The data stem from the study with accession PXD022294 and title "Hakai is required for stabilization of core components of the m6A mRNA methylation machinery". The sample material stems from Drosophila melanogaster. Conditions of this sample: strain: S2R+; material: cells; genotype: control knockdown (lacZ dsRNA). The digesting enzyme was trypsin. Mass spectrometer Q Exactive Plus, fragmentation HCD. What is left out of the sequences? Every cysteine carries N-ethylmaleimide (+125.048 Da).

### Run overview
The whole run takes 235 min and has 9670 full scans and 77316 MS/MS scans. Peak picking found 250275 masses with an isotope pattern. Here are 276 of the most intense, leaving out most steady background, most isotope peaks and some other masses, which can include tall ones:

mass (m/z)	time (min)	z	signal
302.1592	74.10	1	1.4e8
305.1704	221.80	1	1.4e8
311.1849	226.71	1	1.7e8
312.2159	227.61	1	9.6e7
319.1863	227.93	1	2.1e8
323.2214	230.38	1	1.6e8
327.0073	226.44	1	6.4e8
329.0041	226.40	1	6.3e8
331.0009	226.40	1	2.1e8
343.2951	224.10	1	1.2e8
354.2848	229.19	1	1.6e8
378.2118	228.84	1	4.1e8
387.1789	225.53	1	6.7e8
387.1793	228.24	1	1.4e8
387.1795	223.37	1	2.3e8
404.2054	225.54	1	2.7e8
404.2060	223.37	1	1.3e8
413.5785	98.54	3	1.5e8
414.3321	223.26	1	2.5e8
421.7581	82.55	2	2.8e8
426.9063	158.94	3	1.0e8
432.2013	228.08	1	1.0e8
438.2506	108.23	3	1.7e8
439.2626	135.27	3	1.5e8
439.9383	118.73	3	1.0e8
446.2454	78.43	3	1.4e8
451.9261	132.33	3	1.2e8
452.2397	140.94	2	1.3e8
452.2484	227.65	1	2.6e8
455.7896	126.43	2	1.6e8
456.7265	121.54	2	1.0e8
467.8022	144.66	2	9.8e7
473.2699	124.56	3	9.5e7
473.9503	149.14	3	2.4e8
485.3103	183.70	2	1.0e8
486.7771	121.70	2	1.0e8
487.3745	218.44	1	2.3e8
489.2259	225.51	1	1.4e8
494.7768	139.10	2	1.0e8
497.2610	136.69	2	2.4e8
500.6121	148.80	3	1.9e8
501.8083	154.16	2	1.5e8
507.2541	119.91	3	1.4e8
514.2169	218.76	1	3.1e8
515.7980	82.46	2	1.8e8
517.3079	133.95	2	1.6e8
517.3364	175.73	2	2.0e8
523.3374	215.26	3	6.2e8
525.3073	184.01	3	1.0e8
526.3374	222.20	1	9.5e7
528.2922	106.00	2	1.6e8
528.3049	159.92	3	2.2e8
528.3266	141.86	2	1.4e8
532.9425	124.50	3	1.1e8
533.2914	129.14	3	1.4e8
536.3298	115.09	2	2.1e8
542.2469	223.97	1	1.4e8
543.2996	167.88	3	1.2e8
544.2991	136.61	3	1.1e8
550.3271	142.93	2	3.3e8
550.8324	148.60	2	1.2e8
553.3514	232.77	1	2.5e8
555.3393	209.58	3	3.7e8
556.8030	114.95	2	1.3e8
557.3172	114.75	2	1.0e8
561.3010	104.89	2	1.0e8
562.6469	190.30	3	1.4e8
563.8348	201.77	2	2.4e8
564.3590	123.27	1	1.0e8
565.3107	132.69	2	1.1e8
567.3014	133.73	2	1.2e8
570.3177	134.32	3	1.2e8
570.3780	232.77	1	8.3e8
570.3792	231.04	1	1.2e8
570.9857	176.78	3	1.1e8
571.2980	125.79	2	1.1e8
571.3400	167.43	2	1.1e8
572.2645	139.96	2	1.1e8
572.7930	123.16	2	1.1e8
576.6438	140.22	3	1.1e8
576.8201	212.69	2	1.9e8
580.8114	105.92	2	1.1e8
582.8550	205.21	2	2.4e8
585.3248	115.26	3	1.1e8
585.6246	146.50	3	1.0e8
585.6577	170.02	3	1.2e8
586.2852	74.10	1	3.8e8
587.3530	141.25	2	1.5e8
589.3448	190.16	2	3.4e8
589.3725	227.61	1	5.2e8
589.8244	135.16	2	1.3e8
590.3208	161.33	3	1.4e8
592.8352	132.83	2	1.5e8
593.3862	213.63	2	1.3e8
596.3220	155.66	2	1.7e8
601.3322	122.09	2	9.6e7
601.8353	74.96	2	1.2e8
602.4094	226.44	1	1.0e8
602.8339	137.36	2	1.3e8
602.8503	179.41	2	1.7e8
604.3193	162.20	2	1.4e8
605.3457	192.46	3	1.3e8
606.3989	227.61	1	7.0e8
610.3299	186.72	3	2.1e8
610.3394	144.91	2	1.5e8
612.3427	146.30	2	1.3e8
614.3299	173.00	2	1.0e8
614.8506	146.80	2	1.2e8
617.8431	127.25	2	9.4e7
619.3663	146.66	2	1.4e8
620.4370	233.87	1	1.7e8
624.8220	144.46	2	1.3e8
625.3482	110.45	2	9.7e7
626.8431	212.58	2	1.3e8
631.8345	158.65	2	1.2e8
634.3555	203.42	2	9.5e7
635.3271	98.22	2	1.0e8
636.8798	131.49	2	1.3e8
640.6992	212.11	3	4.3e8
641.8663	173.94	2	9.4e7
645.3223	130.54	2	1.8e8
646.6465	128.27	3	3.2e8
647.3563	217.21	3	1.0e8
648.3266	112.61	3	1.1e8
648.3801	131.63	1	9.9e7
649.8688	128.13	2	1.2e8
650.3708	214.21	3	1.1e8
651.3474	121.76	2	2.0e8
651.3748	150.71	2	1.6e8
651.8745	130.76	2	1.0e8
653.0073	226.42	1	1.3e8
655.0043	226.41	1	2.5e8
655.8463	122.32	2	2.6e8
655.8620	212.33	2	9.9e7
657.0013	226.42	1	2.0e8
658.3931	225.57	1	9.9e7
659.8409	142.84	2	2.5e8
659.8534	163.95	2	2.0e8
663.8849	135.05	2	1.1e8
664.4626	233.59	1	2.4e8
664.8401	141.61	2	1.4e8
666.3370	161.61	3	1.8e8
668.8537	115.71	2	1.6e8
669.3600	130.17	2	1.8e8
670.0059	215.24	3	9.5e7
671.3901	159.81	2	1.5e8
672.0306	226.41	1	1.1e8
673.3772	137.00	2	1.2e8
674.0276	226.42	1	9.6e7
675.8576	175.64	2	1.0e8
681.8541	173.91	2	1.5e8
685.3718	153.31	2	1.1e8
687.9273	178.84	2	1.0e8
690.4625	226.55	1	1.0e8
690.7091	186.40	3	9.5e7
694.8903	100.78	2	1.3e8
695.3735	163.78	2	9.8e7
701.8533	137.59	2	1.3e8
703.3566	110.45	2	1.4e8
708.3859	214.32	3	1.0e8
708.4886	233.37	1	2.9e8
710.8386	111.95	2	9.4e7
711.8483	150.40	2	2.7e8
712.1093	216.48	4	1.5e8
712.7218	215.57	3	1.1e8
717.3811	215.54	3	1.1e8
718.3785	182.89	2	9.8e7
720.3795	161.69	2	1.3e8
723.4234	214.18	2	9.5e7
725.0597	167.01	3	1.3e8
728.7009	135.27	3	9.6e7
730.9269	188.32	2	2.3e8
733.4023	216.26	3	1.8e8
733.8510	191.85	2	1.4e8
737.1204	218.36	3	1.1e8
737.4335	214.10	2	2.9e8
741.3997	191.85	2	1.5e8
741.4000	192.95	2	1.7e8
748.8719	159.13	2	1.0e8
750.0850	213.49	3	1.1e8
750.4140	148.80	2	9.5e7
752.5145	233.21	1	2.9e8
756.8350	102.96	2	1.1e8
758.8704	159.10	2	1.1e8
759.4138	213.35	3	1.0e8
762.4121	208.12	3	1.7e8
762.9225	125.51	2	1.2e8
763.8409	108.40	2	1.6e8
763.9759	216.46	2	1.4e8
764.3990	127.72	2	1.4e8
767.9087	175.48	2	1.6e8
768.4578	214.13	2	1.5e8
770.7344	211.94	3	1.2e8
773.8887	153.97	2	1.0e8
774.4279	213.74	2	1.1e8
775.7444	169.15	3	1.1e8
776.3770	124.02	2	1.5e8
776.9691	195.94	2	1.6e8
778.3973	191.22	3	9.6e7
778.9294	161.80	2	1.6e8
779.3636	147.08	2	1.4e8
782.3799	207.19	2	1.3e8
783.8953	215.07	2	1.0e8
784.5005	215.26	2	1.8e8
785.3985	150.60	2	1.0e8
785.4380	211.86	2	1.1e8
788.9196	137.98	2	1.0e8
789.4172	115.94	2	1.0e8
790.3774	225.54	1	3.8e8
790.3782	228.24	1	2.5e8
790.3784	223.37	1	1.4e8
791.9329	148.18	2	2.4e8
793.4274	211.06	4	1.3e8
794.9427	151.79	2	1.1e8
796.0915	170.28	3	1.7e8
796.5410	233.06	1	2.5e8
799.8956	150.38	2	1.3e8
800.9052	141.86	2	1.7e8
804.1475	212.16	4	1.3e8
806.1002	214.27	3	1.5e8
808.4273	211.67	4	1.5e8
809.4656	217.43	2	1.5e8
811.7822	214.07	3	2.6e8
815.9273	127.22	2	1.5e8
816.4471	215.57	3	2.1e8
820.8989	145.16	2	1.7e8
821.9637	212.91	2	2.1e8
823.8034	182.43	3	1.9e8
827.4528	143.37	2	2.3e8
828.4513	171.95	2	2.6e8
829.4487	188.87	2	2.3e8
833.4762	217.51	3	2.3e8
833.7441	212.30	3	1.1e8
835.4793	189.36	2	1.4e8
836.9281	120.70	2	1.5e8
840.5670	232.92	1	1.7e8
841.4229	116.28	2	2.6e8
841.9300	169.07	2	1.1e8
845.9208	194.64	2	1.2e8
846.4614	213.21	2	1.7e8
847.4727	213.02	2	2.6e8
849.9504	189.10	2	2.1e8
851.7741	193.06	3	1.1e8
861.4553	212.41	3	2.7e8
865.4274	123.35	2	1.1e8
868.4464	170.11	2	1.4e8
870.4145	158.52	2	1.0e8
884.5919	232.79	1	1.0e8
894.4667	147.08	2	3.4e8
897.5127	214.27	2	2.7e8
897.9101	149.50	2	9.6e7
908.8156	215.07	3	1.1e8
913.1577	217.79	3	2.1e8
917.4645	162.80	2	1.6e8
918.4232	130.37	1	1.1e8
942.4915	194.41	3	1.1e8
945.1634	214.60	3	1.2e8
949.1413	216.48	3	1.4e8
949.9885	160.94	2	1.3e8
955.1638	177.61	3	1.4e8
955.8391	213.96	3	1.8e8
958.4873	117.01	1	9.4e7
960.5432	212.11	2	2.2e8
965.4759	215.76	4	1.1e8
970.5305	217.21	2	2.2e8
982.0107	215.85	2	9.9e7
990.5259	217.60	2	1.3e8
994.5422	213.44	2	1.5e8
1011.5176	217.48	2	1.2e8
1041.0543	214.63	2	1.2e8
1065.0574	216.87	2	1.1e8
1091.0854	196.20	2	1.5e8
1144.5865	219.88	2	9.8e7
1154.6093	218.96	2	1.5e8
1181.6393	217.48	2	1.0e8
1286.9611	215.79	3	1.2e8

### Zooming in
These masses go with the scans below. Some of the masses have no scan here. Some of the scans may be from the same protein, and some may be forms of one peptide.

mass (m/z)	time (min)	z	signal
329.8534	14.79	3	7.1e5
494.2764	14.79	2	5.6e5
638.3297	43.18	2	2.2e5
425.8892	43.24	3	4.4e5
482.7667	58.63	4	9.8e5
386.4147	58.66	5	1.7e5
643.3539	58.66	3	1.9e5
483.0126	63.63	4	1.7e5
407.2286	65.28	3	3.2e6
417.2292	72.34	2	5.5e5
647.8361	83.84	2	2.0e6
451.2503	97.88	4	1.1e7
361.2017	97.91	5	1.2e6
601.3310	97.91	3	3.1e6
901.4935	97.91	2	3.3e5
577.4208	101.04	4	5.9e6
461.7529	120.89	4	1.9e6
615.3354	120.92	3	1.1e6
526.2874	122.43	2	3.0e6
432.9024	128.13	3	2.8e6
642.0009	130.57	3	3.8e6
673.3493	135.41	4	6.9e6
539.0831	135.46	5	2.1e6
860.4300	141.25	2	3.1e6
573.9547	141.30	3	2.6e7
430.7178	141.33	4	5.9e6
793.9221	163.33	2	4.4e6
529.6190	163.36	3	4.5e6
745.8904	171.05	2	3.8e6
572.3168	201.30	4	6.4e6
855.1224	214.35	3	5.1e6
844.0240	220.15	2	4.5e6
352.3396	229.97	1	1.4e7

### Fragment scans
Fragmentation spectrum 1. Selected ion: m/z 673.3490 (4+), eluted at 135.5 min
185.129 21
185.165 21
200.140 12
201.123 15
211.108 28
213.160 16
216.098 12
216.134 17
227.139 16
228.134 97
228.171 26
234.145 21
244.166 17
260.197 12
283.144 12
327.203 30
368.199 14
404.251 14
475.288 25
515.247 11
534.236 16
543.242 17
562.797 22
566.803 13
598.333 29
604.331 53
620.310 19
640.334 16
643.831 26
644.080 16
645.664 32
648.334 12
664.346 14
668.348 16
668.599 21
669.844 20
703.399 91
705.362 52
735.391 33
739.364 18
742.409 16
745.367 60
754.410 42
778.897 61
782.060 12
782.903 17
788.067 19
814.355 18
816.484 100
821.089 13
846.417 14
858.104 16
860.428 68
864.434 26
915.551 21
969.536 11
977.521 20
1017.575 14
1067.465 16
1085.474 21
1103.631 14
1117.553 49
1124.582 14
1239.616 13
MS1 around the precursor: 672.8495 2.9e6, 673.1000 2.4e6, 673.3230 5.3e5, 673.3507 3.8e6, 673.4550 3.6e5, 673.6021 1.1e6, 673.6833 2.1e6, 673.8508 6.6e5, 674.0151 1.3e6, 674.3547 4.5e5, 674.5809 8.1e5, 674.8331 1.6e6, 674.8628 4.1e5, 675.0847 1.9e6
Interpreted peaks: y2 at 234.145, y4 at 404.251, y6 at 598.333, y7 at 735.391, y7^2 at 368.199, y8 at 864.434, y9 at 977.521, y10 at 1124.582, y10^2 at 562.797, y11 at 1239.616, y11^2 at 620.310, y12^2 at 669.844, y13^2 at 705.362, y14^2 at 778.897, y15^2 at 860.428, y17^3 at 645.664, y20^2 at 1117.553, y20^3 at 745.367, y21^3 at 788.067, y22^3 at 821.089, b2 at 228.134, b3 at 327.203, b7 at 754.410, b9 at 969.536, b10^2 at 566.803, b11^2 at 640.334, b14^2 at 782.903, y2-18 at 216.134, y8-18 at 846.417, b2-17 at 211.108, a2 at 200.140, precursor-18^4 at 668.348, precursor-17^4 at 668.599, internal-LS at 201.123, internal-VK at 228.171, internal-PSDSK at 515.247
Top candidate: VQVKPSDSKYFAVDFIEHGHGLSK at M+2
Estimated probability: 0.99
Source protein: Nuclear pore membrane glycoprotein 210 (Gp210, A1Z6H7)

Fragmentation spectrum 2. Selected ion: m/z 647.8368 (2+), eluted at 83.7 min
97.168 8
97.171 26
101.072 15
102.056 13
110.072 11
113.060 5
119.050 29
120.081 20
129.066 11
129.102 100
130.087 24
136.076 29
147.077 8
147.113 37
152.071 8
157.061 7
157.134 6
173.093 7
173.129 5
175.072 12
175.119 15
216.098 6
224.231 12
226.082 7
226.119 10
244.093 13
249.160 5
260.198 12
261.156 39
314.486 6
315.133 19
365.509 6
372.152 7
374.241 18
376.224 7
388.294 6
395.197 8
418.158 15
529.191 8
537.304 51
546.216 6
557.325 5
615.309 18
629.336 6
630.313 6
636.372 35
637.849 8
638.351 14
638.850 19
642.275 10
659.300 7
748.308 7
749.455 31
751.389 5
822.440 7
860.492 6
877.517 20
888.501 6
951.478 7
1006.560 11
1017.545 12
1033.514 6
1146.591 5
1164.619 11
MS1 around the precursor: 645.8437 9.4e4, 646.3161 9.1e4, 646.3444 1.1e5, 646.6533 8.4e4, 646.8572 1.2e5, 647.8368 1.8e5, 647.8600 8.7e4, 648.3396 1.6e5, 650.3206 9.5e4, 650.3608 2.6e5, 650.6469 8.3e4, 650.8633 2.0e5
Interpreted peaks: y1 at 147.113, y2 at 261.156, y3 at 374.241, y4 at 537.304, y5 at 636.372, y6 at 749.455, y7 at 877.517, y8 at 1006.560, b2 at 175.072, b4 at 418.158, b5 at 546.216, b6 at 659.300, y1-18 at 129.102, y1-17 at 130.087, y7-17 at 860.492, b2-18 at 157.061, b5-17 at 529.191, b6-17 at 642.275, a2 at 147.077, internal-NE-28 at 216.098, internal-NE-18 at 226.082, internal-NE at 244.093, internal-NEQ at 372.152, internal-IVY at 376.224, Imm-Q at 101.072, Imm-E at 102.056, Imm-Y at 136.076
Top candidate: SSNEQIVYINK
Estimated probability: 0.99
Source protein: Nuclear pore membrane glycoprotein 210 (Gp210, A1Z6H7)

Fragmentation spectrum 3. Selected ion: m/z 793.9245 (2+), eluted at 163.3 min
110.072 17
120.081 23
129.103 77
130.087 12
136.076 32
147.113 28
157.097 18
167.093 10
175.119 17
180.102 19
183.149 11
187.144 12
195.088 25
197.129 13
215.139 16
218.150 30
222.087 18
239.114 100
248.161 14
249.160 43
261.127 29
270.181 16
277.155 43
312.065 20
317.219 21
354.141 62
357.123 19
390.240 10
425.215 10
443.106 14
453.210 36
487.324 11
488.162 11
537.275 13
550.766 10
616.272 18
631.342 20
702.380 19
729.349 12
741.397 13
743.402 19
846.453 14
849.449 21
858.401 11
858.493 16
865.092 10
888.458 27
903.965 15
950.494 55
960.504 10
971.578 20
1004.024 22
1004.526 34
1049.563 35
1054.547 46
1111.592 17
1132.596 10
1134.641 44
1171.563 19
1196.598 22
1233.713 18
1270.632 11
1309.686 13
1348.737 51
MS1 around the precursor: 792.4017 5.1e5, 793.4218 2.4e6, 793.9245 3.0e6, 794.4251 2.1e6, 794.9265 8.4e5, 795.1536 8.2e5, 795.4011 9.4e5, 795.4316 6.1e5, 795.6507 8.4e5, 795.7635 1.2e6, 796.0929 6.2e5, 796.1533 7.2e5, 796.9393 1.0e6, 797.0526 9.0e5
Interpreted peaks: y1 at 147.113, y2 at 218.150, y3 at 317.219, y5 at 487.324, y8 at 858.493, y9 at 971.578, y10 at 1134.641, y11 at 1233.713, y12 at 1348.737, y13^2 at 743.402, b2 at 239.114, b3 at 354.141, b4 at 453.210, b5 at 616.272, b7 at 858.401, b9^2 at 550.766, b10 at 1171.563, b11 at 1270.632, y1-18 at 129.103, y1-17 at 130.087, a4 at 425.215, internal-AVV at 270.181, Imm-H at 110.072, Imm-Y at 136.076
Top candidate: THDVYLELEAVVAK
Estimated probability: 0.99
Source protein: Nuclear pore membrane glycoprotein 210 (Gp210, A1Z6H7)

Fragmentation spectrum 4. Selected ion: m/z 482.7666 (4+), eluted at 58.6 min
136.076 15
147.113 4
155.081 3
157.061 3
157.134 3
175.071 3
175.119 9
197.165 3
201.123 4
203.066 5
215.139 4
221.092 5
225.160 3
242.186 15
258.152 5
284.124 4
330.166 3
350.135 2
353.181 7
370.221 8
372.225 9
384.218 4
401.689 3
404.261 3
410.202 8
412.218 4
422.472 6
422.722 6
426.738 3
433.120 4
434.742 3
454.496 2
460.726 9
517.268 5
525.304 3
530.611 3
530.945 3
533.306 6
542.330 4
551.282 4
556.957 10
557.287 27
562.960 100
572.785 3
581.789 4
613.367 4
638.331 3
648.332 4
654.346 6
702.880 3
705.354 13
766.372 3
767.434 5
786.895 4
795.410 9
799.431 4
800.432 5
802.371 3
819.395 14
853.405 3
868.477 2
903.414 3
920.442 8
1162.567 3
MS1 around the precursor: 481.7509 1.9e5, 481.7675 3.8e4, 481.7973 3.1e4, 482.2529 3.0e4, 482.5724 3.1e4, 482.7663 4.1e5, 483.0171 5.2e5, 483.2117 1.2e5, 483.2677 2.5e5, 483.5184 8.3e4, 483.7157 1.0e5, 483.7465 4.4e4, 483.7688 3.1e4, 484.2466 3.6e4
Interpreted peaks: y1 at 175.119, y3 at 404.261, y4 at 533.306, y5 at 648.332, y6 at 705.354, y6^2 at 353.181, y7 at 819.395, y7^2 at 410.202, y8 at 920.442, y8^2 at 460.726, y9^2 at 517.268, y10 at 1162.567, y10^2 at 581.789, y11^2 at 638.331, y14^2 at 795.410, y14^3 at 530.611, y15^3 at 562.960, y15^4 at 422.472, y16^4 at 454.496, b2 at 242.186, b5 at 525.304, y4-18^2 at 258.152, y7-17 at 802.371, y7-17^2 at 401.689, y8-17 at 903.414, y10-18^2 at 572.785, y14-17^2 at 786.895, b2-17 at 225.160, internal-PG at 155.081, internal-IT at 215.139, internal-PGE at 284.124, internal-KPGE at 412.218, internal-PGEKIE at 654.346, y15^4 M+1 at 422.722, y14^3 M+1 at 530.945
Top candidate: LKPGEKIEITNGDETKR
Estimated probability: 0.99
Source protein: Nuclear pore membrane glycoprotein 210 (Gp210, A1Z6H7)
Likely also present: YGEAGLPAGK (2+, m/z 481.75): y1 at 147.113, b2 at 221.092, b3 at 350.135, y4 at 372.225, y6 at 542.330, y7 at 613.367, y9 at 799.431

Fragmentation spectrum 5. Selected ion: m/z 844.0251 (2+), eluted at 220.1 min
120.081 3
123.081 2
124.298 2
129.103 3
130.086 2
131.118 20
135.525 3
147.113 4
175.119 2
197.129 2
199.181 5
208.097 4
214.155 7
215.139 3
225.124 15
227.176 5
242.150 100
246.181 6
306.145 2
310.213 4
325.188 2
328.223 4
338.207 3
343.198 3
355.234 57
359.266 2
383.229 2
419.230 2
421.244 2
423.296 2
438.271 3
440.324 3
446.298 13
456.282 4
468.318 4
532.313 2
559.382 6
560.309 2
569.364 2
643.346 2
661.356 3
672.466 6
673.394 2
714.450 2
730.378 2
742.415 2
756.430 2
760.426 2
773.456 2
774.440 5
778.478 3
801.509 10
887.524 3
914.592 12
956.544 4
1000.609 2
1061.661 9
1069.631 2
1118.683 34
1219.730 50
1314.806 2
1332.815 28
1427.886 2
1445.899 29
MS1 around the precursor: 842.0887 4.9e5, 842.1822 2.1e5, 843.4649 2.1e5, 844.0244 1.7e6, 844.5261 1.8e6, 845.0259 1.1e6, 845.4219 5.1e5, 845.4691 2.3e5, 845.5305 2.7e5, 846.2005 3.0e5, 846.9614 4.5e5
Interpreted peaks: y1 at 147.113, y2 at 246.181, y3 at 359.266, y4 at 446.298, y5 at 559.382, y6 at 672.466, y7 at 801.509, y8 at 914.592, y9 at 1061.661, y10 at 1118.683, y11 at 1219.730, y12 at 1332.815, y13 at 1445.899, b2 at 242.150, b3 at 355.234, b4 at 468.318, b5 at 569.364, b7 at 773.456, y1-18 at 129.103, y1-17 at 130.086, y12-18 at 1314.806, y13-18 at 1427.886, y13-18^2 at 714.450, y14-18^2 at 778.478, b2-17 at 225.124, b3-17 at 338.207, b7-17 at 756.430, a2 at 214.155, a4 at 440.324, internal-LT-18 at 197.129, internal-LL-28 at 199.181, internal-LT at 215.139, internal-LL at 227.176, internal-TGF at 306.145, internal-LLT-18 at 310.213, internal-LLT at 328.223, internal-LTGF at 419.230, internal-QLLT at 456.282, Imm-F at 120.081
Top candidate: LQLLTGFIELLSIVK
Estimated probability: 0.99
Source protein: Nuclear pore membrane glycoprotein 210 (Gp210, A1Z6H7)

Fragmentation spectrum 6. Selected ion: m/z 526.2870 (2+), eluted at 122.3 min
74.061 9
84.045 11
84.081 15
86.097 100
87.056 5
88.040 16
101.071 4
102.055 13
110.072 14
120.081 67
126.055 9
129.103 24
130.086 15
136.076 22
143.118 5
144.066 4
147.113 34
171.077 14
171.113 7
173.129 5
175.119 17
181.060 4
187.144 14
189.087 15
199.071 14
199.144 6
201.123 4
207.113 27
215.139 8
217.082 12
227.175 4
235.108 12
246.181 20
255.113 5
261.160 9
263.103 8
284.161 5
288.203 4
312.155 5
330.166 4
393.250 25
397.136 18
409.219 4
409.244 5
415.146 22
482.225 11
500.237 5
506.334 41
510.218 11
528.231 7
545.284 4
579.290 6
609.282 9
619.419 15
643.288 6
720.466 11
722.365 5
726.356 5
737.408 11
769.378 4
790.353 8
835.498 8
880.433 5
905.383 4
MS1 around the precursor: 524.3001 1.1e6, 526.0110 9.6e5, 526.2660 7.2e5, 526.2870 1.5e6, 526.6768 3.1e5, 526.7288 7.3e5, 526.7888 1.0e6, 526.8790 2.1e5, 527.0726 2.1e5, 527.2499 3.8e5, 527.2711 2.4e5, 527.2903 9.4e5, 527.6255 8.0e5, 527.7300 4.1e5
Interpreted peaks: y1 at 147.113, y2 at 246.181, y3 at 393.250, y4 at 506.334, y5 at 619.419, y6 at 720.466, y7 at 835.498, b2 at 217.082, y1-18 at 129.103, y1-17 at 130.086, y7-18^2 at 409.244, b2-18 at 199.071, b4-18 at 415.146, b5-18 at 528.231, a1 at 102.055, a2 at 189.087, internal-TI-28 at 187.144, internal-TI at 215.139, internal-IL at 227.175, internal-LF at 261.160, internal-DTI-18 at 312.155, internal-DTI at 330.166, Imm-T at 74.061, Imm-E-18 at 84.045, Imm-K-17 at 84.081, Imm-L/I at 86.097, Imm-D at 88.040, Imm-F at 120.081
Top candidate: ESDTILFVK
Estimated probability: 0.99
Source protein: Nuclear pore membrane glycoprotein 210 (Gp210, A1Z6H7)
Likely also present: FDFSM(ox)YAR (2+, m/z 526.73): y1 at 175.119, b2 at 263.103, y3 at 409.219, y5 at 643.288, y6 at 790.353, y7 at 905.383

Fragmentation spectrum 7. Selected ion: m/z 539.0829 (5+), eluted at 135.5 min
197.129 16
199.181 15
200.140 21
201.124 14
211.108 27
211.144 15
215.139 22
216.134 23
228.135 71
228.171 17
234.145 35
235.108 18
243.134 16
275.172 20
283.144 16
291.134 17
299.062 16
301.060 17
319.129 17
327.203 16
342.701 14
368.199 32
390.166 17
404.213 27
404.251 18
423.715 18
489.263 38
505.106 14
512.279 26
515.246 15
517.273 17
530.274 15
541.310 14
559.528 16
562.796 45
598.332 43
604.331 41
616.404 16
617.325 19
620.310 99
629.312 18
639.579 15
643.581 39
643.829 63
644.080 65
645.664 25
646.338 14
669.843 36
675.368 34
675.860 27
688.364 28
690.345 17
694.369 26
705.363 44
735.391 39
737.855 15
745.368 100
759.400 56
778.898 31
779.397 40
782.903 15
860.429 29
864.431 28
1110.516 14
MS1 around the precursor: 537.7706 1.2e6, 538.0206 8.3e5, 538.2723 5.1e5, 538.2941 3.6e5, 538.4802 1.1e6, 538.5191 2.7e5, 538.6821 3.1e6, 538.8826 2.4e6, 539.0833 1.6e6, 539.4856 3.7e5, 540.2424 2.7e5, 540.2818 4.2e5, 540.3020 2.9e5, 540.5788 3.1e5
Interpreted peaks: y2 at 234.145, y4 at 404.251, y5 at 541.310, y6 at 598.332, y7 at 735.391, y7^2 at 368.199, y8 at 864.431, y9^2 at 489.263, y10^2 at 562.796, y11^2 at 620.310, y12^2 at 669.843, y13^2 at 705.363, y14^2 at 778.898, y15^2 at 860.429, y17^3 at 645.664, y20^3 at 745.368, b2 at 228.135, b3 at 327.203, b12^2 at 675.860, b14^2 at 782.903, y2-18 at 216.134, y8-18^2 at 423.715, b2-17 at 211.108, a2 at 200.140, internal-LS at 201.124, internal-IE-28 at 215.139, internal-VK at 228.171, internal-IE at 243.134, internal-PSDSK at 515.246, y14^2 M+1 at 779.397
Top candidate: VQVKPSDSKYFAVDFIEHGHGLSK at M+3
Estimated probability: 0.99
Source protein: Nuclear pore membrane glycoprotein 210 (Gp210, A1Z6H7)

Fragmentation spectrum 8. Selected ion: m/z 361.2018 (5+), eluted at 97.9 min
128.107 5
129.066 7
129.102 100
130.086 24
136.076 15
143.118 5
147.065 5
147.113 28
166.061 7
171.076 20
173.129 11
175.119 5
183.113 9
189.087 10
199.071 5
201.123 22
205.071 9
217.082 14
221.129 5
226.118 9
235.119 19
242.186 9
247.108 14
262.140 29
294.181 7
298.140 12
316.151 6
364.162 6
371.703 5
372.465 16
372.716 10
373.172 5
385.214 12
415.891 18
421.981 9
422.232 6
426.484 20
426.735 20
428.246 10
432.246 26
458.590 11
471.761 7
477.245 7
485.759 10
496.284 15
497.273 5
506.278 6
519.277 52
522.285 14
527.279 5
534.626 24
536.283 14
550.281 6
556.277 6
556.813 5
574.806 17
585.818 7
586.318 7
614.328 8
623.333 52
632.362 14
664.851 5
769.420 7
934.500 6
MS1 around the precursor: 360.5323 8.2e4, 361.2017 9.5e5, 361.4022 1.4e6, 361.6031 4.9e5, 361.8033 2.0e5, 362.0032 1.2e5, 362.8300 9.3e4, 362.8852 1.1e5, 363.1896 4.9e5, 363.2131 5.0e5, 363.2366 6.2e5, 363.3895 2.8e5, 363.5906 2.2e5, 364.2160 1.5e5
Interpreted peaks: y1 at 147.113, y2 at 262.140, y4 at 432.246, y5 at 519.277, y6 at 632.362, y7 at 769.420, y7^2 at 385.214, y9^2 at 506.278, y10^2 at 574.806, y11^2 at 623.333, y11^3 at 415.891, y12^3 at 458.590, y13^3 at 496.284, y14^3 at 534.626, b2 at 201.123, b3 at 316.151, b10^2 at 585.818, y1-18 at 129.102, y1-17 at 130.086, y9-18^2 at 497.273, y11-18^2 at 614.328, b2-18 at 183.113, b3-18 at 298.140, a2 at 173.129, internal-TD-28 at 189.087, internal-TD-18 at 199.071, internal-TD at 217.082, internal-PH at 235.119, internal-LK at 242.186, internal-PHE at 364.162, internal-SGLD at 373.172, internal-PHEI at 477.245, b10^2 M+1 at 586.318
Top candidate: VTDLKPHEIHISGLDK
Estimated probability: 0.99
Source protein: Nuclear pore membrane glycoprotein 210 (Gp210, A1Z6H7)

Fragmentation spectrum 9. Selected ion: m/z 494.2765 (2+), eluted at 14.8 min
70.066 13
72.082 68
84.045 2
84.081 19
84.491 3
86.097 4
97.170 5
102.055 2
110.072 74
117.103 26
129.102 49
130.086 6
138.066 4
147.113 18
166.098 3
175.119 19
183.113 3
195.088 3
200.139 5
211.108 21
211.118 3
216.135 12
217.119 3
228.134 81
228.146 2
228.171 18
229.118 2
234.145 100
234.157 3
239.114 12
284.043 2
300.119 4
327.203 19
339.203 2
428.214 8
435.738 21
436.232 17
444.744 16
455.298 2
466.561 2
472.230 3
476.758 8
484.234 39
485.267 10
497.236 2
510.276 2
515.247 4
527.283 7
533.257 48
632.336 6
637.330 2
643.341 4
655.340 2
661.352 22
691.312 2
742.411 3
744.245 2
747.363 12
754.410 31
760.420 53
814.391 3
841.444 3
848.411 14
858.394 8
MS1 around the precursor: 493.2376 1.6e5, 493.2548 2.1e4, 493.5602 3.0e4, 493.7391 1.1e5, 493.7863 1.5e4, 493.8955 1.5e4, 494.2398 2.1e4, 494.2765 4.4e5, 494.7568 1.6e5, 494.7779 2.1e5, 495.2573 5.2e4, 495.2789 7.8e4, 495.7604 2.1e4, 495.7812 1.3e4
Interpreted peaks: y1 at 147.113, y2 at 234.145, y5 at 533.257, y6 at 661.352, y7 at 760.420, y8^2 at 444.744, b2 at 228.134, b3 at 327.203, b4 at 455.298, b7 at 754.410, b8 at 841.444, y1-18 at 129.102, y1-17 at 130.086, y2-18 at 216.135, y2-17 at 217.119, y5-18 at 515.247, y6-18 at 643.341, y7-18 at 742.411, y8-18^2 at 435.738, y8-17^2 at 436.232, b2-17 at 211.108, a2 at 200.139, precursor-18^2 at 485.267, internal-VK at 228.171, internal-PSD at 300.119, internal-KPSD at 428.214, Imm-P at 70.066, Imm-V at 72.082, Imm-Q-17 at 84.045, Imm-K-17 at 84.081
Top candidate: VQVKPSDSK
Estimated probability: 0.99
Source protein: Nuclear pore membrane glycoprotein 210 (Gp210, A1Z6H7)

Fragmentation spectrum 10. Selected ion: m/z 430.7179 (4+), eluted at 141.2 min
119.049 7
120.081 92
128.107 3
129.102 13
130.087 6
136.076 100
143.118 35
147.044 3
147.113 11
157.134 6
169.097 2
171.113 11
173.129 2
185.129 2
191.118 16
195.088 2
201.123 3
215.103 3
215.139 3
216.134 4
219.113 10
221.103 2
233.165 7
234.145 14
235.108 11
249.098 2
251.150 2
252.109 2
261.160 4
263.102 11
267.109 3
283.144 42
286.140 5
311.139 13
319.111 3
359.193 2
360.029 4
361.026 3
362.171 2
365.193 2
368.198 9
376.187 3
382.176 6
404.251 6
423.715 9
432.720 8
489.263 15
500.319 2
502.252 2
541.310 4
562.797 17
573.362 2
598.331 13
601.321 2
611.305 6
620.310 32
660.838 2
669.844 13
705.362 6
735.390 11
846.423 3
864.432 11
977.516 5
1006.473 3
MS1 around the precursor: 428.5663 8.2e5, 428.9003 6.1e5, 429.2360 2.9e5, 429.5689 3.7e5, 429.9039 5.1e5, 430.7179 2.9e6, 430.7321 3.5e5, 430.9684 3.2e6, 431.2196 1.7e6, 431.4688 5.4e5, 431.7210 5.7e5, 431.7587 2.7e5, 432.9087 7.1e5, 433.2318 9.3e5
Interpreted peaks: y1 at 147.113, y2 at 234.145, y4 at 404.251, y5 at 541.310, y6 at 598.331, y7 at 735.390, y7^2 at 368.198, y8 at 864.432, y8^2 at 432.720, y9 at 977.516, y9^2 at 489.263, y10^2 at 562.797, y11^2 at 620.310, y12^2 at 669.844, y13^2 at 705.362, b2 at 311.139, b3 at 382.176, y1-18 at 129.102, y1-17 at 130.087, y2-18 at 216.134, y7-18^2 at 359.193, y8-18 at 846.423, y8-18^2 at 423.715, y11-18^2 at 611.305, y12-18^2 at 660.838, a2 at 283.144, internal-AV-28 at 143.118, internal-AV at 171.113, internal-LS-28 at 173.129, internal-FA-28 at 191.118, internal-HG at 195.088, internal-LS at 201.123, internal-VD at 215.103, internal-FA at 219.113, internal-FI-28 at 233.165, internal-DF-28 at 235.108, internal-EH-18 at 249.098, internal-GHG at 252.109, internal-FI at 261.160, internal-DF at 263.102, internal-EH at 267.109, internal-AVD at 286.140, internal-VDF at 362.171, internal-GHGL at 365.193, internal-DFI at 376.187, Imm-F at 120.081, Imm-Y at 136.076
Top candidate: YFAVDFIEHGHGLSK
Estimated probability: 0.99
Source protein: Nuclear pore membrane glycoprotein 210 (Gp210, A1Z6H7)

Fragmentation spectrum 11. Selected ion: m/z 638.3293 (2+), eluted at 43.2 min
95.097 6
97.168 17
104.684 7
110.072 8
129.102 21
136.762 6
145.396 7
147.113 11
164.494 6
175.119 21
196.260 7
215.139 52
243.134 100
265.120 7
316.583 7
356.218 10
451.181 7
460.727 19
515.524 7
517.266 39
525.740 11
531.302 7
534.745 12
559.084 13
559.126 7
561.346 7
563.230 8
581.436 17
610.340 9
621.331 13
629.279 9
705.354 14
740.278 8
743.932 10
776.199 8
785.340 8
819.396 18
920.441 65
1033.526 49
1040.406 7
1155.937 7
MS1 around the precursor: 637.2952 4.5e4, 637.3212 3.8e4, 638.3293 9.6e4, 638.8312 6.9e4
Compared with scan 4, this peptide measures about 652.39 Da lighter. Recurring here: scan 4's y1, y6, y7, y8, y8^2 and y9^2.
Interpreted peaks: y1 at 175.119, y6 at 705.354, y7 at 819.396, y8 at 920.441, y8^2 at 460.727, y9 at 1033.526, y9^2 at 517.266, b2 at 243.134, b3 at 356.218, a2 at 215.139
Top candidate: IEITNGDETKR
Estimated probability: 0.85
Source protein: Nuclear pore membrane glycoprotein 210 (Gp210, A1Z6H7)

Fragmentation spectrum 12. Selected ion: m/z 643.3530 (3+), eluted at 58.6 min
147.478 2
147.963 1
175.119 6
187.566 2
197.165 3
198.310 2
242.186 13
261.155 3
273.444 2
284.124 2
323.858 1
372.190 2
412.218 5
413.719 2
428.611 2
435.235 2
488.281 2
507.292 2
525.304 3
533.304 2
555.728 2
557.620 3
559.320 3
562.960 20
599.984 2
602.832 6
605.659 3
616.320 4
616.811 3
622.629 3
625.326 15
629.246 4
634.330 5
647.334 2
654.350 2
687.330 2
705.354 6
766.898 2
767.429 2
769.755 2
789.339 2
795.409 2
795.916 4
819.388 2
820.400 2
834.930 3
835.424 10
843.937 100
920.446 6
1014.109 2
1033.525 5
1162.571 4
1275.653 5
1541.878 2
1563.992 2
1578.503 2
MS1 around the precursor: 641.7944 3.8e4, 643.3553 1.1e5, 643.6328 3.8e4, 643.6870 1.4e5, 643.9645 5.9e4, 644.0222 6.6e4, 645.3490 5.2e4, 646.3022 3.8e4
The same neutral mass as scan 4, at another charge and at about the same time. The peaks in common include that scan's y1, y4, y6, y7, y8, y10, y14^2 and y15^3.
Interpreted peaks: y1 at 175.119, y4 at 533.304, y6 at 705.354, y7 at 819.388, y8 at 920.446, y9 at 1033.525, y10 at 1162.571, y11 at 1275.653, y13^2 at 766.898, y14^2 at 795.409, y15^2 at 843.937, y15^3 at 562.960, y16^3 at 605.659, b2 at 242.186, b5 at 525.304, y15-18^2 at 834.930, y15-17^2 at 835.424, b5-18 at 507.292, internal-PGE at 284.124, internal-KPGE at 412.218, internal-PGEKIE at 654.350, y14^2 M+1 at 795.916
Top candidate: LKPGEKIEITNGDETKR
Estimated probability: 0.99
Source protein: Nuclear pore membrane glycoprotein 210 (Gp210, A1Z6H7)

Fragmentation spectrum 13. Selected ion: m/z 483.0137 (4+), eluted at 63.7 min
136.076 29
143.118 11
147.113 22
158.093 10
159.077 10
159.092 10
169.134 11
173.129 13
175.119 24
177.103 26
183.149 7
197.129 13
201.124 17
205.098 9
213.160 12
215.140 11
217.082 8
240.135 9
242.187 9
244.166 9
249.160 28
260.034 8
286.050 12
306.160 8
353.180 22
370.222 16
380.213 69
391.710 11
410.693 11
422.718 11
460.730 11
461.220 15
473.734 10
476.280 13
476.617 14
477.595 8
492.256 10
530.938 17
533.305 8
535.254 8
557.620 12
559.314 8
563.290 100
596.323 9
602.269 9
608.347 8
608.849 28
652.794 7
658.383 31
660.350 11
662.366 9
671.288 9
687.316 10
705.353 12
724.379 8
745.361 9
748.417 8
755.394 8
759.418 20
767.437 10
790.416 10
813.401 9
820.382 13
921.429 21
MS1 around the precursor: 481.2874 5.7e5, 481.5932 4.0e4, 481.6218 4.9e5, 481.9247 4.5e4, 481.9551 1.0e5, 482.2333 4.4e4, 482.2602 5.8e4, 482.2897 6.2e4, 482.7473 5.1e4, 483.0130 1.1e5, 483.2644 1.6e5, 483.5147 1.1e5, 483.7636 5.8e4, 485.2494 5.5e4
Against scan 4, this peptide measures about 0.99 Da heavier. Recurring here: scan 4's b2, y1, y4, y6 and y6^2. Shifted by that mass, divided by the ion's charge: that scan's y7 to 820.382, y7^2 to 410.693, y8 to 921.429, y8^2 to 461.220, y14^3 to 530.938.
Interpreted peaks: y1 at 175.119, y4 at 533.305, y6 at 705.353, y6^2 at 353.180, y7 at 820.382, y7^2 at 410.693, y8 at 921.429, y8^2 at 461.220, y14^3 at 530.938, y15^3 at 563.290, y15^4 at 422.718, b2 at 242.187, y1-17 at 158.093
Top candidate: LKPGEKIEITN(deam)GDETKR
Estimated probability: 0.90
Source protein: Nuclear pore membrane glycoprotein 210 (Gp210, A1Z6H7)

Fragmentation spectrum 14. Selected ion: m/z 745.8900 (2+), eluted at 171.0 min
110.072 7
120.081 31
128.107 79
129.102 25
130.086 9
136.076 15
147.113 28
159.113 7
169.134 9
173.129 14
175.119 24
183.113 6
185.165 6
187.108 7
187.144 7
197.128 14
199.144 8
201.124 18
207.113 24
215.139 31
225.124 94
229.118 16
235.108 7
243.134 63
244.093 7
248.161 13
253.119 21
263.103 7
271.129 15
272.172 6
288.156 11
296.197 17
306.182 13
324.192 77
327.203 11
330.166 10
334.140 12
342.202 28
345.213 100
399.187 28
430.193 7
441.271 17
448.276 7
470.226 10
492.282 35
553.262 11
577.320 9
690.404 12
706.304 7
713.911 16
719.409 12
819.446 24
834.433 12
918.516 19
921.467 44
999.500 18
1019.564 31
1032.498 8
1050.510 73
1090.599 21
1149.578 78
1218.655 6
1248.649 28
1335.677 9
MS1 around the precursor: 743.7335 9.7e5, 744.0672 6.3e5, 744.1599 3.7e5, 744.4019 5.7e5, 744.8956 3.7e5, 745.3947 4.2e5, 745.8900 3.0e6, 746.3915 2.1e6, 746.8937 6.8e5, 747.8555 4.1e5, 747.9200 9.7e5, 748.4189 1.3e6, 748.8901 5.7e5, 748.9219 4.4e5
Interpreted peaks: y1 at 147.113, y2 at 248.161, y3 at 345.213, y4 at 492.282, y6 at 719.409, y7 at 834.433, y8 at 921.467, y9 at 1050.510, y10 at 1149.578, y11 at 1248.649, y12 at 1335.677, b2 at 243.134, b3 at 342.202, b4 at 441.271, b9 at 999.500, y1-18 at 129.102, y1-17 at 130.086, y3-18 at 327.203, y9-18 at 1032.498, b2-18 at 225.124, b3-18 at 324.192, a1 at 128.107, a2 at 215.139, internal-SV-28 at 159.113, internal-SV at 187.108, internal-VV at 199.144, internal-VE-28 at 201.124, internal-VE at 229.118, internal-SDNL at 430.193, Imm-F at 120.081
Top candidate: (ac)-LSVVESDNLFPTK
Estimated probability: 0.85
Source protein: Nuclear pore membrane glycoprotein 210 (Gp210, A1Z6H7)

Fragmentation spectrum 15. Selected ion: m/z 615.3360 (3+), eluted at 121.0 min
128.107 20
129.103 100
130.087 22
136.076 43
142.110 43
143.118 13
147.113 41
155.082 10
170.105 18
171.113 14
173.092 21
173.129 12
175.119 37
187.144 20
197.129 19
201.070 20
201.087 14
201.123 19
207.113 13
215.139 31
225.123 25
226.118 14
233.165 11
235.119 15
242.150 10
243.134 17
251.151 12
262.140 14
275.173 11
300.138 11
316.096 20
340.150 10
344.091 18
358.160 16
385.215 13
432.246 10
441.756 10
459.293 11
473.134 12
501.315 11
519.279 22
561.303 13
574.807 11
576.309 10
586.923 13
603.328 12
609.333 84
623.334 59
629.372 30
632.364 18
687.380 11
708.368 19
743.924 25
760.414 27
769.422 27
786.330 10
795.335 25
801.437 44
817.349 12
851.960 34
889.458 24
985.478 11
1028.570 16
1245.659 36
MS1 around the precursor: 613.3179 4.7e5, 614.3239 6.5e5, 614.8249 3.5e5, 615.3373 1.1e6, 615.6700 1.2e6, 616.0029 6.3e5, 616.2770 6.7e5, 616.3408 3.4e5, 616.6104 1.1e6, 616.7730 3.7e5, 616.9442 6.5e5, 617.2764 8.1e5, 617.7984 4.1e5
Relative to scan 8, the neutral mass is about 42.01 Da heavier. Shared peaks include that scan's y2, y4, y5, y6, y7, y7^2, y10^2 and y11^2. Shifted by that mass: that scan's b2 to 243.134, b3 to 358.160.
Interpreted peaks: y1 at 147.113, y2 at 262.140, y4 at 432.246, y5 at 519.279, y6 at 632.364, y7 at 769.422, y7^2 at 385.215, y8^2 at 441.756, y10^2 at 574.807, y11 at 1245.659, y11^2 at 623.334, y12^2 at 687.380, y13^2 at 743.924, y14^2 at 801.437, y15^2 at 851.960, b2 at 243.134, b3 at 358.160, y1-18 at 129.103, y1-17 at 130.087, b2-18 at 225.123, b3-18 at 340.150, a2 at 215.139, precursor-18^3 at 609.333, internal-GL-28 at 143.118, internal-GL at 171.113, internal-IS-28 at 173.129, internal-IS at 201.123, internal-PH at 235.119, internal-IH at 251.151
Top candidate: (ac)-VTDLKPHEIHISGLDK
Estimated probability: 0.85
Source protein: Nuclear pore membrane glycoprotein 210 (Gp210, A1Z6H7)

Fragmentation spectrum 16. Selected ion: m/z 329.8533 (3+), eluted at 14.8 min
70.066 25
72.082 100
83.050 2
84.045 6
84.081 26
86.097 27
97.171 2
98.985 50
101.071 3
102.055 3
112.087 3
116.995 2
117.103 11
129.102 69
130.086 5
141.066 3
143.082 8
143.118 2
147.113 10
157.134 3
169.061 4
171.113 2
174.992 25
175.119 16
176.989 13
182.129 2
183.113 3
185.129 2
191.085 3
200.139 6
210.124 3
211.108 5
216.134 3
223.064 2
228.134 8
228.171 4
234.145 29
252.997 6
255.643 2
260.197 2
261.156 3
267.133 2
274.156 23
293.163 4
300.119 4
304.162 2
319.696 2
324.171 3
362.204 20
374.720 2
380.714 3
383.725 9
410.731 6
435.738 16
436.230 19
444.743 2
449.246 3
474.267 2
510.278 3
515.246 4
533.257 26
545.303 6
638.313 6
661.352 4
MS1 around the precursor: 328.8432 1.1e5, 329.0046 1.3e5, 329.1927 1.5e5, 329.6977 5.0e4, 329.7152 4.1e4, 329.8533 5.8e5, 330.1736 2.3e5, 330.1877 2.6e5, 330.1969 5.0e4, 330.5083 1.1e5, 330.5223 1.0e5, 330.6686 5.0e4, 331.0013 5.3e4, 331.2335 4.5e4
The same neutral mass as scan 9, in a different charge state and at about the same time. Shared peaks include scan 9's b2, y1, y2, y5, y6 and y8^2.
Interpreted peaks: y1 at 147.113, y2 at 234.145, y5 at 533.257, y5^2 at 267.133, y6 at 661.352, y7^2 at 380.714, y8^2 at 444.743, b2 at 228.134, y1-18 at 129.102, y1-17 at 130.086, y2-18 at 216.134, y5-18 at 515.246, y8-18^2 at 435.738, y8-17^2 at 436.230, b2-18 at 210.124, b2-17 at 211.108, a2 at 200.139, internal-PSD at 300.119, Imm-P at 70.066, Imm-V at 72.082, Imm-Q-17 at 84.045, Imm-K-17 at 84.081, Imm-Q at 101.071
Top candidate: VQVKPSDSK
Estimated probability: 0.99
Source protein: Nuclear pore membrane glycoprotein 210 (Gp210, A1Z6H7)

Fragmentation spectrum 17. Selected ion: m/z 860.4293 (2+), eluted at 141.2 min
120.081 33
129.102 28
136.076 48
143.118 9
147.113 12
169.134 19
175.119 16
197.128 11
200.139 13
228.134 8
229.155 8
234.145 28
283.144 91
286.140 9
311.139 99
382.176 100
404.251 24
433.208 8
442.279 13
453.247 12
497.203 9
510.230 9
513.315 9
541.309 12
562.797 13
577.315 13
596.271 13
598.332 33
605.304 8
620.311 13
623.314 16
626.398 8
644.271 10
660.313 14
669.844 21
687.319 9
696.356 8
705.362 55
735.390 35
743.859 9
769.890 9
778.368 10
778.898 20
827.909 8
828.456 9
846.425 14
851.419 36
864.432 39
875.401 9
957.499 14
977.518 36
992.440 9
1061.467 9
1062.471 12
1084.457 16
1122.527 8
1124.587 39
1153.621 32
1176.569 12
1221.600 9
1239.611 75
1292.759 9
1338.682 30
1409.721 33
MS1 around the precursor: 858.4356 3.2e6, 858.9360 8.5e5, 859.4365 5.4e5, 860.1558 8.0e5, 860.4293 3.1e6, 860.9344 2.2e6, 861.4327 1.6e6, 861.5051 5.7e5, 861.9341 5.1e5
Same neutral mass as scan 10, at another charge and at about the same time. The peaks in common include that scan's y6, y7, y8, y9, y10^2, y11^2, y12^2 and y13^2.
Interpreted peaks: y1 at 147.113, y2 at 234.145, y4 at 404.251, y5 at 541.309, y6 at 598.332, y7 at 735.390, y8 at 864.432, y9 at 977.518, y10 at 1124.587, y10^2 at 562.797, y11 at 1239.611, y11^2 at 620.311, y12 at 1338.682, y12^2 at 669.844, y13 at 1409.721, y13^2 at 705.362, y14^2 at 778.898, b2 at 311.139, b3 at 382.176, b5 at 596.271, b9 at 1122.527, b12^2 at 687.319, b13^2 at 743.859, y1-18 at 129.102, y8-18 at 846.425, y11-18 at 1221.600, y13-18^2 at 696.356, y14-18^2 at 769.890, b14-18^2 at 778.368, a2 at 283.144, precursor-18^2 at 851.419, internal-AVD at 286.140, internal-FAVD at 433.208, Imm-F at 120.081, Imm-Y at 136.076
Top candidate: YFAVDFIEHGHGLSK
Estimated probability: 0.99
Source protein: Nuclear pore membrane glycoprotein 210 (Gp210, A1Z6H7)

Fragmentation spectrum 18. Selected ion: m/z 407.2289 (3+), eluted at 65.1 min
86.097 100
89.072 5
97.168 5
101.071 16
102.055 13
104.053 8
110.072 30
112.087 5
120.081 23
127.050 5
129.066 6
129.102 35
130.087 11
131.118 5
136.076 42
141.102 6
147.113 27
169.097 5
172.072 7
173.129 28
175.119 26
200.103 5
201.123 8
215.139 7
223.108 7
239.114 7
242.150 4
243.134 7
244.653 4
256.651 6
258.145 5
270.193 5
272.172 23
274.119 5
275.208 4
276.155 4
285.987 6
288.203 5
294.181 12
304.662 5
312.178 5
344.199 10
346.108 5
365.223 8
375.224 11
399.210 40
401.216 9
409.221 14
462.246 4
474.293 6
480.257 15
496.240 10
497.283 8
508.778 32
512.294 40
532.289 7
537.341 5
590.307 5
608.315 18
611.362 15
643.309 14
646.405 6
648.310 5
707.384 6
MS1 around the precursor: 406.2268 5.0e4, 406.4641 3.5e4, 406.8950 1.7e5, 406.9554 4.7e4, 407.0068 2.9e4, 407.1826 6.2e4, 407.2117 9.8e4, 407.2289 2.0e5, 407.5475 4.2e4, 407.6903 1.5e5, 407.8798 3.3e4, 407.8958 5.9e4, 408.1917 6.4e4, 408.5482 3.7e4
Interpreted peaks: y1 at 175.119, y2 at 312.178, y3 at 399.210, y4 at 512.294, y4^2 at 256.651, y5 at 611.362, b2 at 239.114, b4 at 409.221, b5 at 480.257, b6 at 608.315, b6^2 at 304.662, b7 at 707.384, b5-18 at 462.246, b6-18 at 590.307, precursor-17^3 at 401.216, internal-LS-28 at 173.129, internal-AQ at 200.103, internal-LS at 201.123, internal-GIA at 242.150, Imm-L/I at 86.097, Imm-Q at 101.071, Imm-H at 110.072, Imm-R-17 at 112.087
Top candidate: HTGIAQVLSHR at M+1
Estimated probability: 0.99
Source protein: Nuclear pore membrane glycoprotein 210 (Gp210, A1Z6H7)

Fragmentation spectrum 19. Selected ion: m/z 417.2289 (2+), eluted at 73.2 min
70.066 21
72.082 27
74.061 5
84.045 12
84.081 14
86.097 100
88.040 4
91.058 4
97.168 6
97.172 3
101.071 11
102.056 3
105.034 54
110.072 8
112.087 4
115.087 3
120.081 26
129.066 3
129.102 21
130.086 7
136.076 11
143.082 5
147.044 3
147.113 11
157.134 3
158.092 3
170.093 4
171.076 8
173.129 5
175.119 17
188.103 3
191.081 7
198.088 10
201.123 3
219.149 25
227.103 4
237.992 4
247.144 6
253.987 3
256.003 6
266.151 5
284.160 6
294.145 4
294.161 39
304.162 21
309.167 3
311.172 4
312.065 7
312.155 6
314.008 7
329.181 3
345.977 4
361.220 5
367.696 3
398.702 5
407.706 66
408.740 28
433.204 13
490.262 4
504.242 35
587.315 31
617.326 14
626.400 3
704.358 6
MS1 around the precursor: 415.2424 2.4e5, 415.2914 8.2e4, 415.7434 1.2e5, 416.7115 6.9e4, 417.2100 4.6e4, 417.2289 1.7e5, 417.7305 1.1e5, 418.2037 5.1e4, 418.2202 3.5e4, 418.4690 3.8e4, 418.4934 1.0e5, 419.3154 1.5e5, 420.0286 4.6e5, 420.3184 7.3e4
Interpreted peaks: y1 at 175.119, y3 at 361.220, y4 at 490.262, y5 at 587.315, y5^2 at 294.161, y6^2 at 367.696, b2 at 247.144, y1-17 at 158.092, a2 at 219.149, Imm-P at 70.066, Imm-V at 72.082, Imm-E-18 at 84.045, Imm-E at 102.056, Imm-R-17 at 112.087, Imm-F at 120.081
Top candidate: VFPESVR
Estimated probability: 0.80
Source protein: Nuclear pore membrane glycoprotein 210 (Gp210, A1Z6H7), if the peptide is right

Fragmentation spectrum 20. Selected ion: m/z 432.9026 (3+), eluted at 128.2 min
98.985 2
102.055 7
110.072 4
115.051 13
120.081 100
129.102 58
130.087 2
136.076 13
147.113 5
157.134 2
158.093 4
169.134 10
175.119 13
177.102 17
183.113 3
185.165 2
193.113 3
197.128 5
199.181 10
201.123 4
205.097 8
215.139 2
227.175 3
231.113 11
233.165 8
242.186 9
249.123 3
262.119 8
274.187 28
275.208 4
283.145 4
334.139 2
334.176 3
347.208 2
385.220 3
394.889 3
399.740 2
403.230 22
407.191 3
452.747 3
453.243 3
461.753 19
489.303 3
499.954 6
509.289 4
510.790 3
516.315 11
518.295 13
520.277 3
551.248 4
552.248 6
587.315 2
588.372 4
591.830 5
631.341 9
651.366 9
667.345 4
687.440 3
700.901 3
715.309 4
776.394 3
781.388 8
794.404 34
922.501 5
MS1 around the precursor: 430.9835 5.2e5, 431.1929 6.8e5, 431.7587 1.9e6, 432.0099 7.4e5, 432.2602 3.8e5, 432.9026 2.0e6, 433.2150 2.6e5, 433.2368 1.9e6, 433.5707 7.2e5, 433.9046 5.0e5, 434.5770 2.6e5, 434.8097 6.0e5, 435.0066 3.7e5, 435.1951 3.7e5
Interpreted peaks: y1 at 175.119, y2 at 274.187, y3 at 403.230, y4 at 516.315, y5 at 631.341, y6 at 794.404, y7 at 922.501, y7^2 at 461.753, y8^2 at 518.295, y9^2 at 591.830, y9^3 at 394.889, b2 at 115.051, b3 at 262.119, b7 at 781.388, y1-17 at 158.093, y3-18 at 385.220, y3-18^2 at 193.113, y6-18 at 776.394, y7-18^2 at 452.747, y7-17^2 at 453.243, y8-18^2 at 509.289, internal-GF-28 at 177.102, internal-GF at 205.097, internal-LK at 242.186, internal-KYD at 407.191, internal-LKYD at 520.277, Imm-E at 102.055, Imm-F at 120.081, Imm-Y at 136.076
Top candidate: GGFLKYDLEVR
Estimated probability: 0.99
Source protein: Nuclear pore membrane glycoprotein 210 (Gp210, A1Z6H7)

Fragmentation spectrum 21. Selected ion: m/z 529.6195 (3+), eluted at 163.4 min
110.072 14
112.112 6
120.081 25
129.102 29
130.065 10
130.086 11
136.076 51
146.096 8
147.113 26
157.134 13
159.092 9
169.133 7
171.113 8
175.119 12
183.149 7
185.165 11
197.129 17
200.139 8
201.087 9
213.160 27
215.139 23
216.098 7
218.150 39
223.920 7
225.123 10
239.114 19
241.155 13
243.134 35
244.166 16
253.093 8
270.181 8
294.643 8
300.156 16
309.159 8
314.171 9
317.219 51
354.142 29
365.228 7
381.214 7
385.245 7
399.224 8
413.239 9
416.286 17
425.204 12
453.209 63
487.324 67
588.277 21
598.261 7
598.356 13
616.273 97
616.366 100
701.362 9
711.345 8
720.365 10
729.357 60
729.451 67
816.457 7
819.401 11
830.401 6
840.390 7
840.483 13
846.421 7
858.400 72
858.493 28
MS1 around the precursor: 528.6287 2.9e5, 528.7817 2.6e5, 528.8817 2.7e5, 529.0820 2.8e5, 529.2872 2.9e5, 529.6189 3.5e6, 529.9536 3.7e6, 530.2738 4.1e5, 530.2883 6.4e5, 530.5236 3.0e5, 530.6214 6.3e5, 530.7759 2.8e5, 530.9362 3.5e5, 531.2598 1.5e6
The same neutral mass as scan 3, in a different charge state and at about the same time. Shared peaks include scan 3's b4, b5, b7, y1, y2, y3, y5 and y8.
Interpreted peaks: y1 at 147.113, y2 at 218.150, y3 at 317.219, y4 at 416.286, y5 at 487.324, y5^2 at 244.166, y6 at 616.366, y7 at 729.451, y7^2 at 365.228, y8 at 858.493, b2 at 239.114, b3 at 354.142, b4 at 453.209, b5 at 616.273, b6 at 729.357, b7 at 858.400, y1-18 at 129.102, y1-17 at 130.086, y2-18 at 200.139, y6-18 at 598.356, y8-18 at 840.483, b5-18 at 598.261, b6-18 at 711.345, b7-18 at 840.390, a5 at 588.277, a6 at 701.362, a7 at 830.401, internal-AV at 171.113, internal-EA at 201.087, internal-LE-28 at 215.139, internal-LE-18 at 225.123, internal-LE at 243.134, internal-HD at 253.093, internal-AVV at 270.181, internal-EAV at 300.156, internal-LEA at 314.171, internal-EAVV at 399.224, internal-LEAV at 413.239, Imm-H at 110.072, Imm-Y at 136.076
Top candidate: THDVYLELEAVVAK
Estimated probability: 0.99
Source protein: Nuclear pore membrane glycoprotein 210 (Gp210, A1Z6H7)

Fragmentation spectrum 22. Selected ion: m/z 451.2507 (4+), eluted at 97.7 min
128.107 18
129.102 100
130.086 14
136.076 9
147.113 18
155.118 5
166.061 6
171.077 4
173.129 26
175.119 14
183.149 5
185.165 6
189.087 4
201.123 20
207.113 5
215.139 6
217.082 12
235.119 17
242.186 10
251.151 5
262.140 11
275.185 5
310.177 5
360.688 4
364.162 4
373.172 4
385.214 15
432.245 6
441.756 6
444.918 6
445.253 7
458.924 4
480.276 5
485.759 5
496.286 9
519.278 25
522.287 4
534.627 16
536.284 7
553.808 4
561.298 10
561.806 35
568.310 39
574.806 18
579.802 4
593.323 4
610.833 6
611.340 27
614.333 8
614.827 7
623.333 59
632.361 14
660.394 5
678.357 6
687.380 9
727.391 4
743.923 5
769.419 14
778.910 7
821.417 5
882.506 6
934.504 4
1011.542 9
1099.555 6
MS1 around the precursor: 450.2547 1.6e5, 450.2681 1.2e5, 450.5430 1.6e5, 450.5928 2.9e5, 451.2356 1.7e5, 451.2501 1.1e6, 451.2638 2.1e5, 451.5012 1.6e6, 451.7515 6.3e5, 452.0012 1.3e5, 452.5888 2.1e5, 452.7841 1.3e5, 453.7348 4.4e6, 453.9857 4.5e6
Same neutral mass as scan 8, at another charge and at about the same time. Shared peaks include that scan's y5, y6, y7, y7^2, y10^2, y11^2, y13^3 and y14^3.
Interpreted peaks: y1 at 147.113, y2 at 262.140, y4 at 432.245, y5 at 519.278, y6 at 632.361, y7 at 769.419, y7^2 at 385.214, y8 at 882.506, y8^2 at 441.756, y9 at 1011.542, y10^2 at 574.806, y11^2 at 623.333, y12^2 at 687.380, y13^2 at 743.923, y13^3 at 496.286, y14^3 at 534.627, y15^3 at 568.310, b2 at 201.123, y1-18 at 129.102, y1-17 at 130.086, y11-18^2 at 614.333, a2 at 173.129, internal-TD-28 at 189.087, internal-TD at 217.082, internal-PH at 235.119, internal-LK at 242.186, internal-IH at 251.151, internal-PHE at 364.162, internal-SGLD at 373.172, internal-PHEIHI at 727.391
Top candidate: VTDLKPHEIHISGLDK
Estimated probability: 0.99
Source protein: Nuclear pore membrane glycoprotein 210 (Gp210, A1Z6H7)

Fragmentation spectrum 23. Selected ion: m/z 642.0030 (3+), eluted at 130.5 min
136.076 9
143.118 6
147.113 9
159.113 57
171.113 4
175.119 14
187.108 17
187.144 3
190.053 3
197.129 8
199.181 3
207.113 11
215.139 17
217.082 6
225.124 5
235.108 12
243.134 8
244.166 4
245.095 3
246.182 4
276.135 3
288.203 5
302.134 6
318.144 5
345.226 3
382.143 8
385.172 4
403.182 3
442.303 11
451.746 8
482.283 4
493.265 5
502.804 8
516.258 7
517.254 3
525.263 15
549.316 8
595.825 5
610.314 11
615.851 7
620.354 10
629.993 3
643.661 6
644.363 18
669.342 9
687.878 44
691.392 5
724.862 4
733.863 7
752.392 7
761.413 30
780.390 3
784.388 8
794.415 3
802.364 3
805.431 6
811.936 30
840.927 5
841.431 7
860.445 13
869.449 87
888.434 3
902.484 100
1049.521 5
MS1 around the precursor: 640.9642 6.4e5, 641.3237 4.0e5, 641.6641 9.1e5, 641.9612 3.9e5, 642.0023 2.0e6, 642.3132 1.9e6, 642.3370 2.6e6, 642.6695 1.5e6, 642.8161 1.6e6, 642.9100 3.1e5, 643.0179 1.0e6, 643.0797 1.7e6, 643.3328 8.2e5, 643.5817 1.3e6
Interpreted peaks: y1 at 175.119, y2 at 288.203, y8^2 at 502.804, y10^2 at 615.851, y11^2 at 644.363, y12^2 at 687.878, y13^2 at 761.413, y14^2 at 811.936, y15^2 at 869.449, b2 at 187.108, b3 at 302.134, b4 at 403.182, y15-18^2 at 860.445, b4-18 at 385.172, a2 at 159.113, internal-DT at 217.082, Imm-Y at 136.076
Top candidate: SVDTFSGPEYRGQLVIR
Estimated probability: 0.99
Source protein: Nuclear pore membrane glycoprotein 210 (Gp210, A1Z6H7)
Likely also present: SFM(ox)PNAAGFGLR (2+, m/z 642.31): b2 at 235.108, y3 at 345.226, b3 at 382.143, y5 at 549.316, y6 at 620.354, y7 at 691.392, y8 at 805.431, y9 at 902.484, y10 at 1049.521

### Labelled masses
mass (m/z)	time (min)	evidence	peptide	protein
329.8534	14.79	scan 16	VQVKPSDSK	Gp210
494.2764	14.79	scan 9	VQVKPSDSK	Gp210
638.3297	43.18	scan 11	IEITNGDETKR	Gp210
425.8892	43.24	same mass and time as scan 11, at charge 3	IEITNGDETKR	Gp210
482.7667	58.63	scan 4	LKPGEKIEITNGDETKR	Gp210
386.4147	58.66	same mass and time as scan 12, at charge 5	LKPGEKIEITNGDETKR	Gp210
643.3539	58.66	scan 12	LKPGEKIEITNGDETKR	Gp210
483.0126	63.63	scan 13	LKPGEKIEITN(deam)GDETKR	Gp210
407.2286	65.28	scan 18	HTGIAQVLSHR at M+1	Gp210
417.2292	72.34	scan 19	VFPESVR (uncertain)	Gp210, if the peptide is right
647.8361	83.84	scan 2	SSNEQIVYINK	Gp210
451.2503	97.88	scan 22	VTDLKPHEIHISGLDK	Gp210
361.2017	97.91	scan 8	VTDLKPHEIHISGLDK	Gp210
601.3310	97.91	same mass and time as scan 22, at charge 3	VTDLKPHEIHISGLDK	Gp210
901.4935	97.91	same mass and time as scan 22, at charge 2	VTDLKPHEIHISGLDK	Gp210
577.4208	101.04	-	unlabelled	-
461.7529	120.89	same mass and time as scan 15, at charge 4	(ac)-VTDLKPHEIHISGLDK	Gp210
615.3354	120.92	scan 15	(ac)-VTDLKPHEIHISGLDK	Gp210
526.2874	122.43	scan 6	ESDTILFVK	Gp210
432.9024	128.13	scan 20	GGFLKYDLEVR	Gp210
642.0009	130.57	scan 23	SVDTFSGPEYRGQLVIR	Gp210
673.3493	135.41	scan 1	VQVKPSDSKYFAVDFIEHGHGLSK at M+2	Gp210
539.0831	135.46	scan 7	VQVKPSDSKYFAVDFIEHGHGLSK at M+3	Gp210
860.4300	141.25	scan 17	YFAVDFIEHGHGLSK	Gp210
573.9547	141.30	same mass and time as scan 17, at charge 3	YFAVDFIEHGHGLSK	Gp210
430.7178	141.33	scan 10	YFAVDFIEHGHGLSK	Gp210
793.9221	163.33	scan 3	THDVYLELEAVVAK	Gp210
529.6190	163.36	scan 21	THDVYLELEAVVAK	Gp210
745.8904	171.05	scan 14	(ac)-LSVVESDNLFPTK	Gp210
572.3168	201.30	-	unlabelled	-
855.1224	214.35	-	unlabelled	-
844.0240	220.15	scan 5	LQLLTGFIELLSIVK	Gp210
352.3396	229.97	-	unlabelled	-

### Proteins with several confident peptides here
- Scans 1, 2, 3, 4, 5, 6, 7, 8, 9, 10, 11, 12, 13, 14, 15, 16, 17, 18, 20, 21, 22 and 23: 14 peptides of Nuclear pore membrane glycoprotein 210 (Gp210, A1Z6H7). These scans cover residues 1446-1458, 1481-1556, 1622-1650, 1673-1688 and 1693-1716 of its 1876 residues. Scan 19 may belong here too.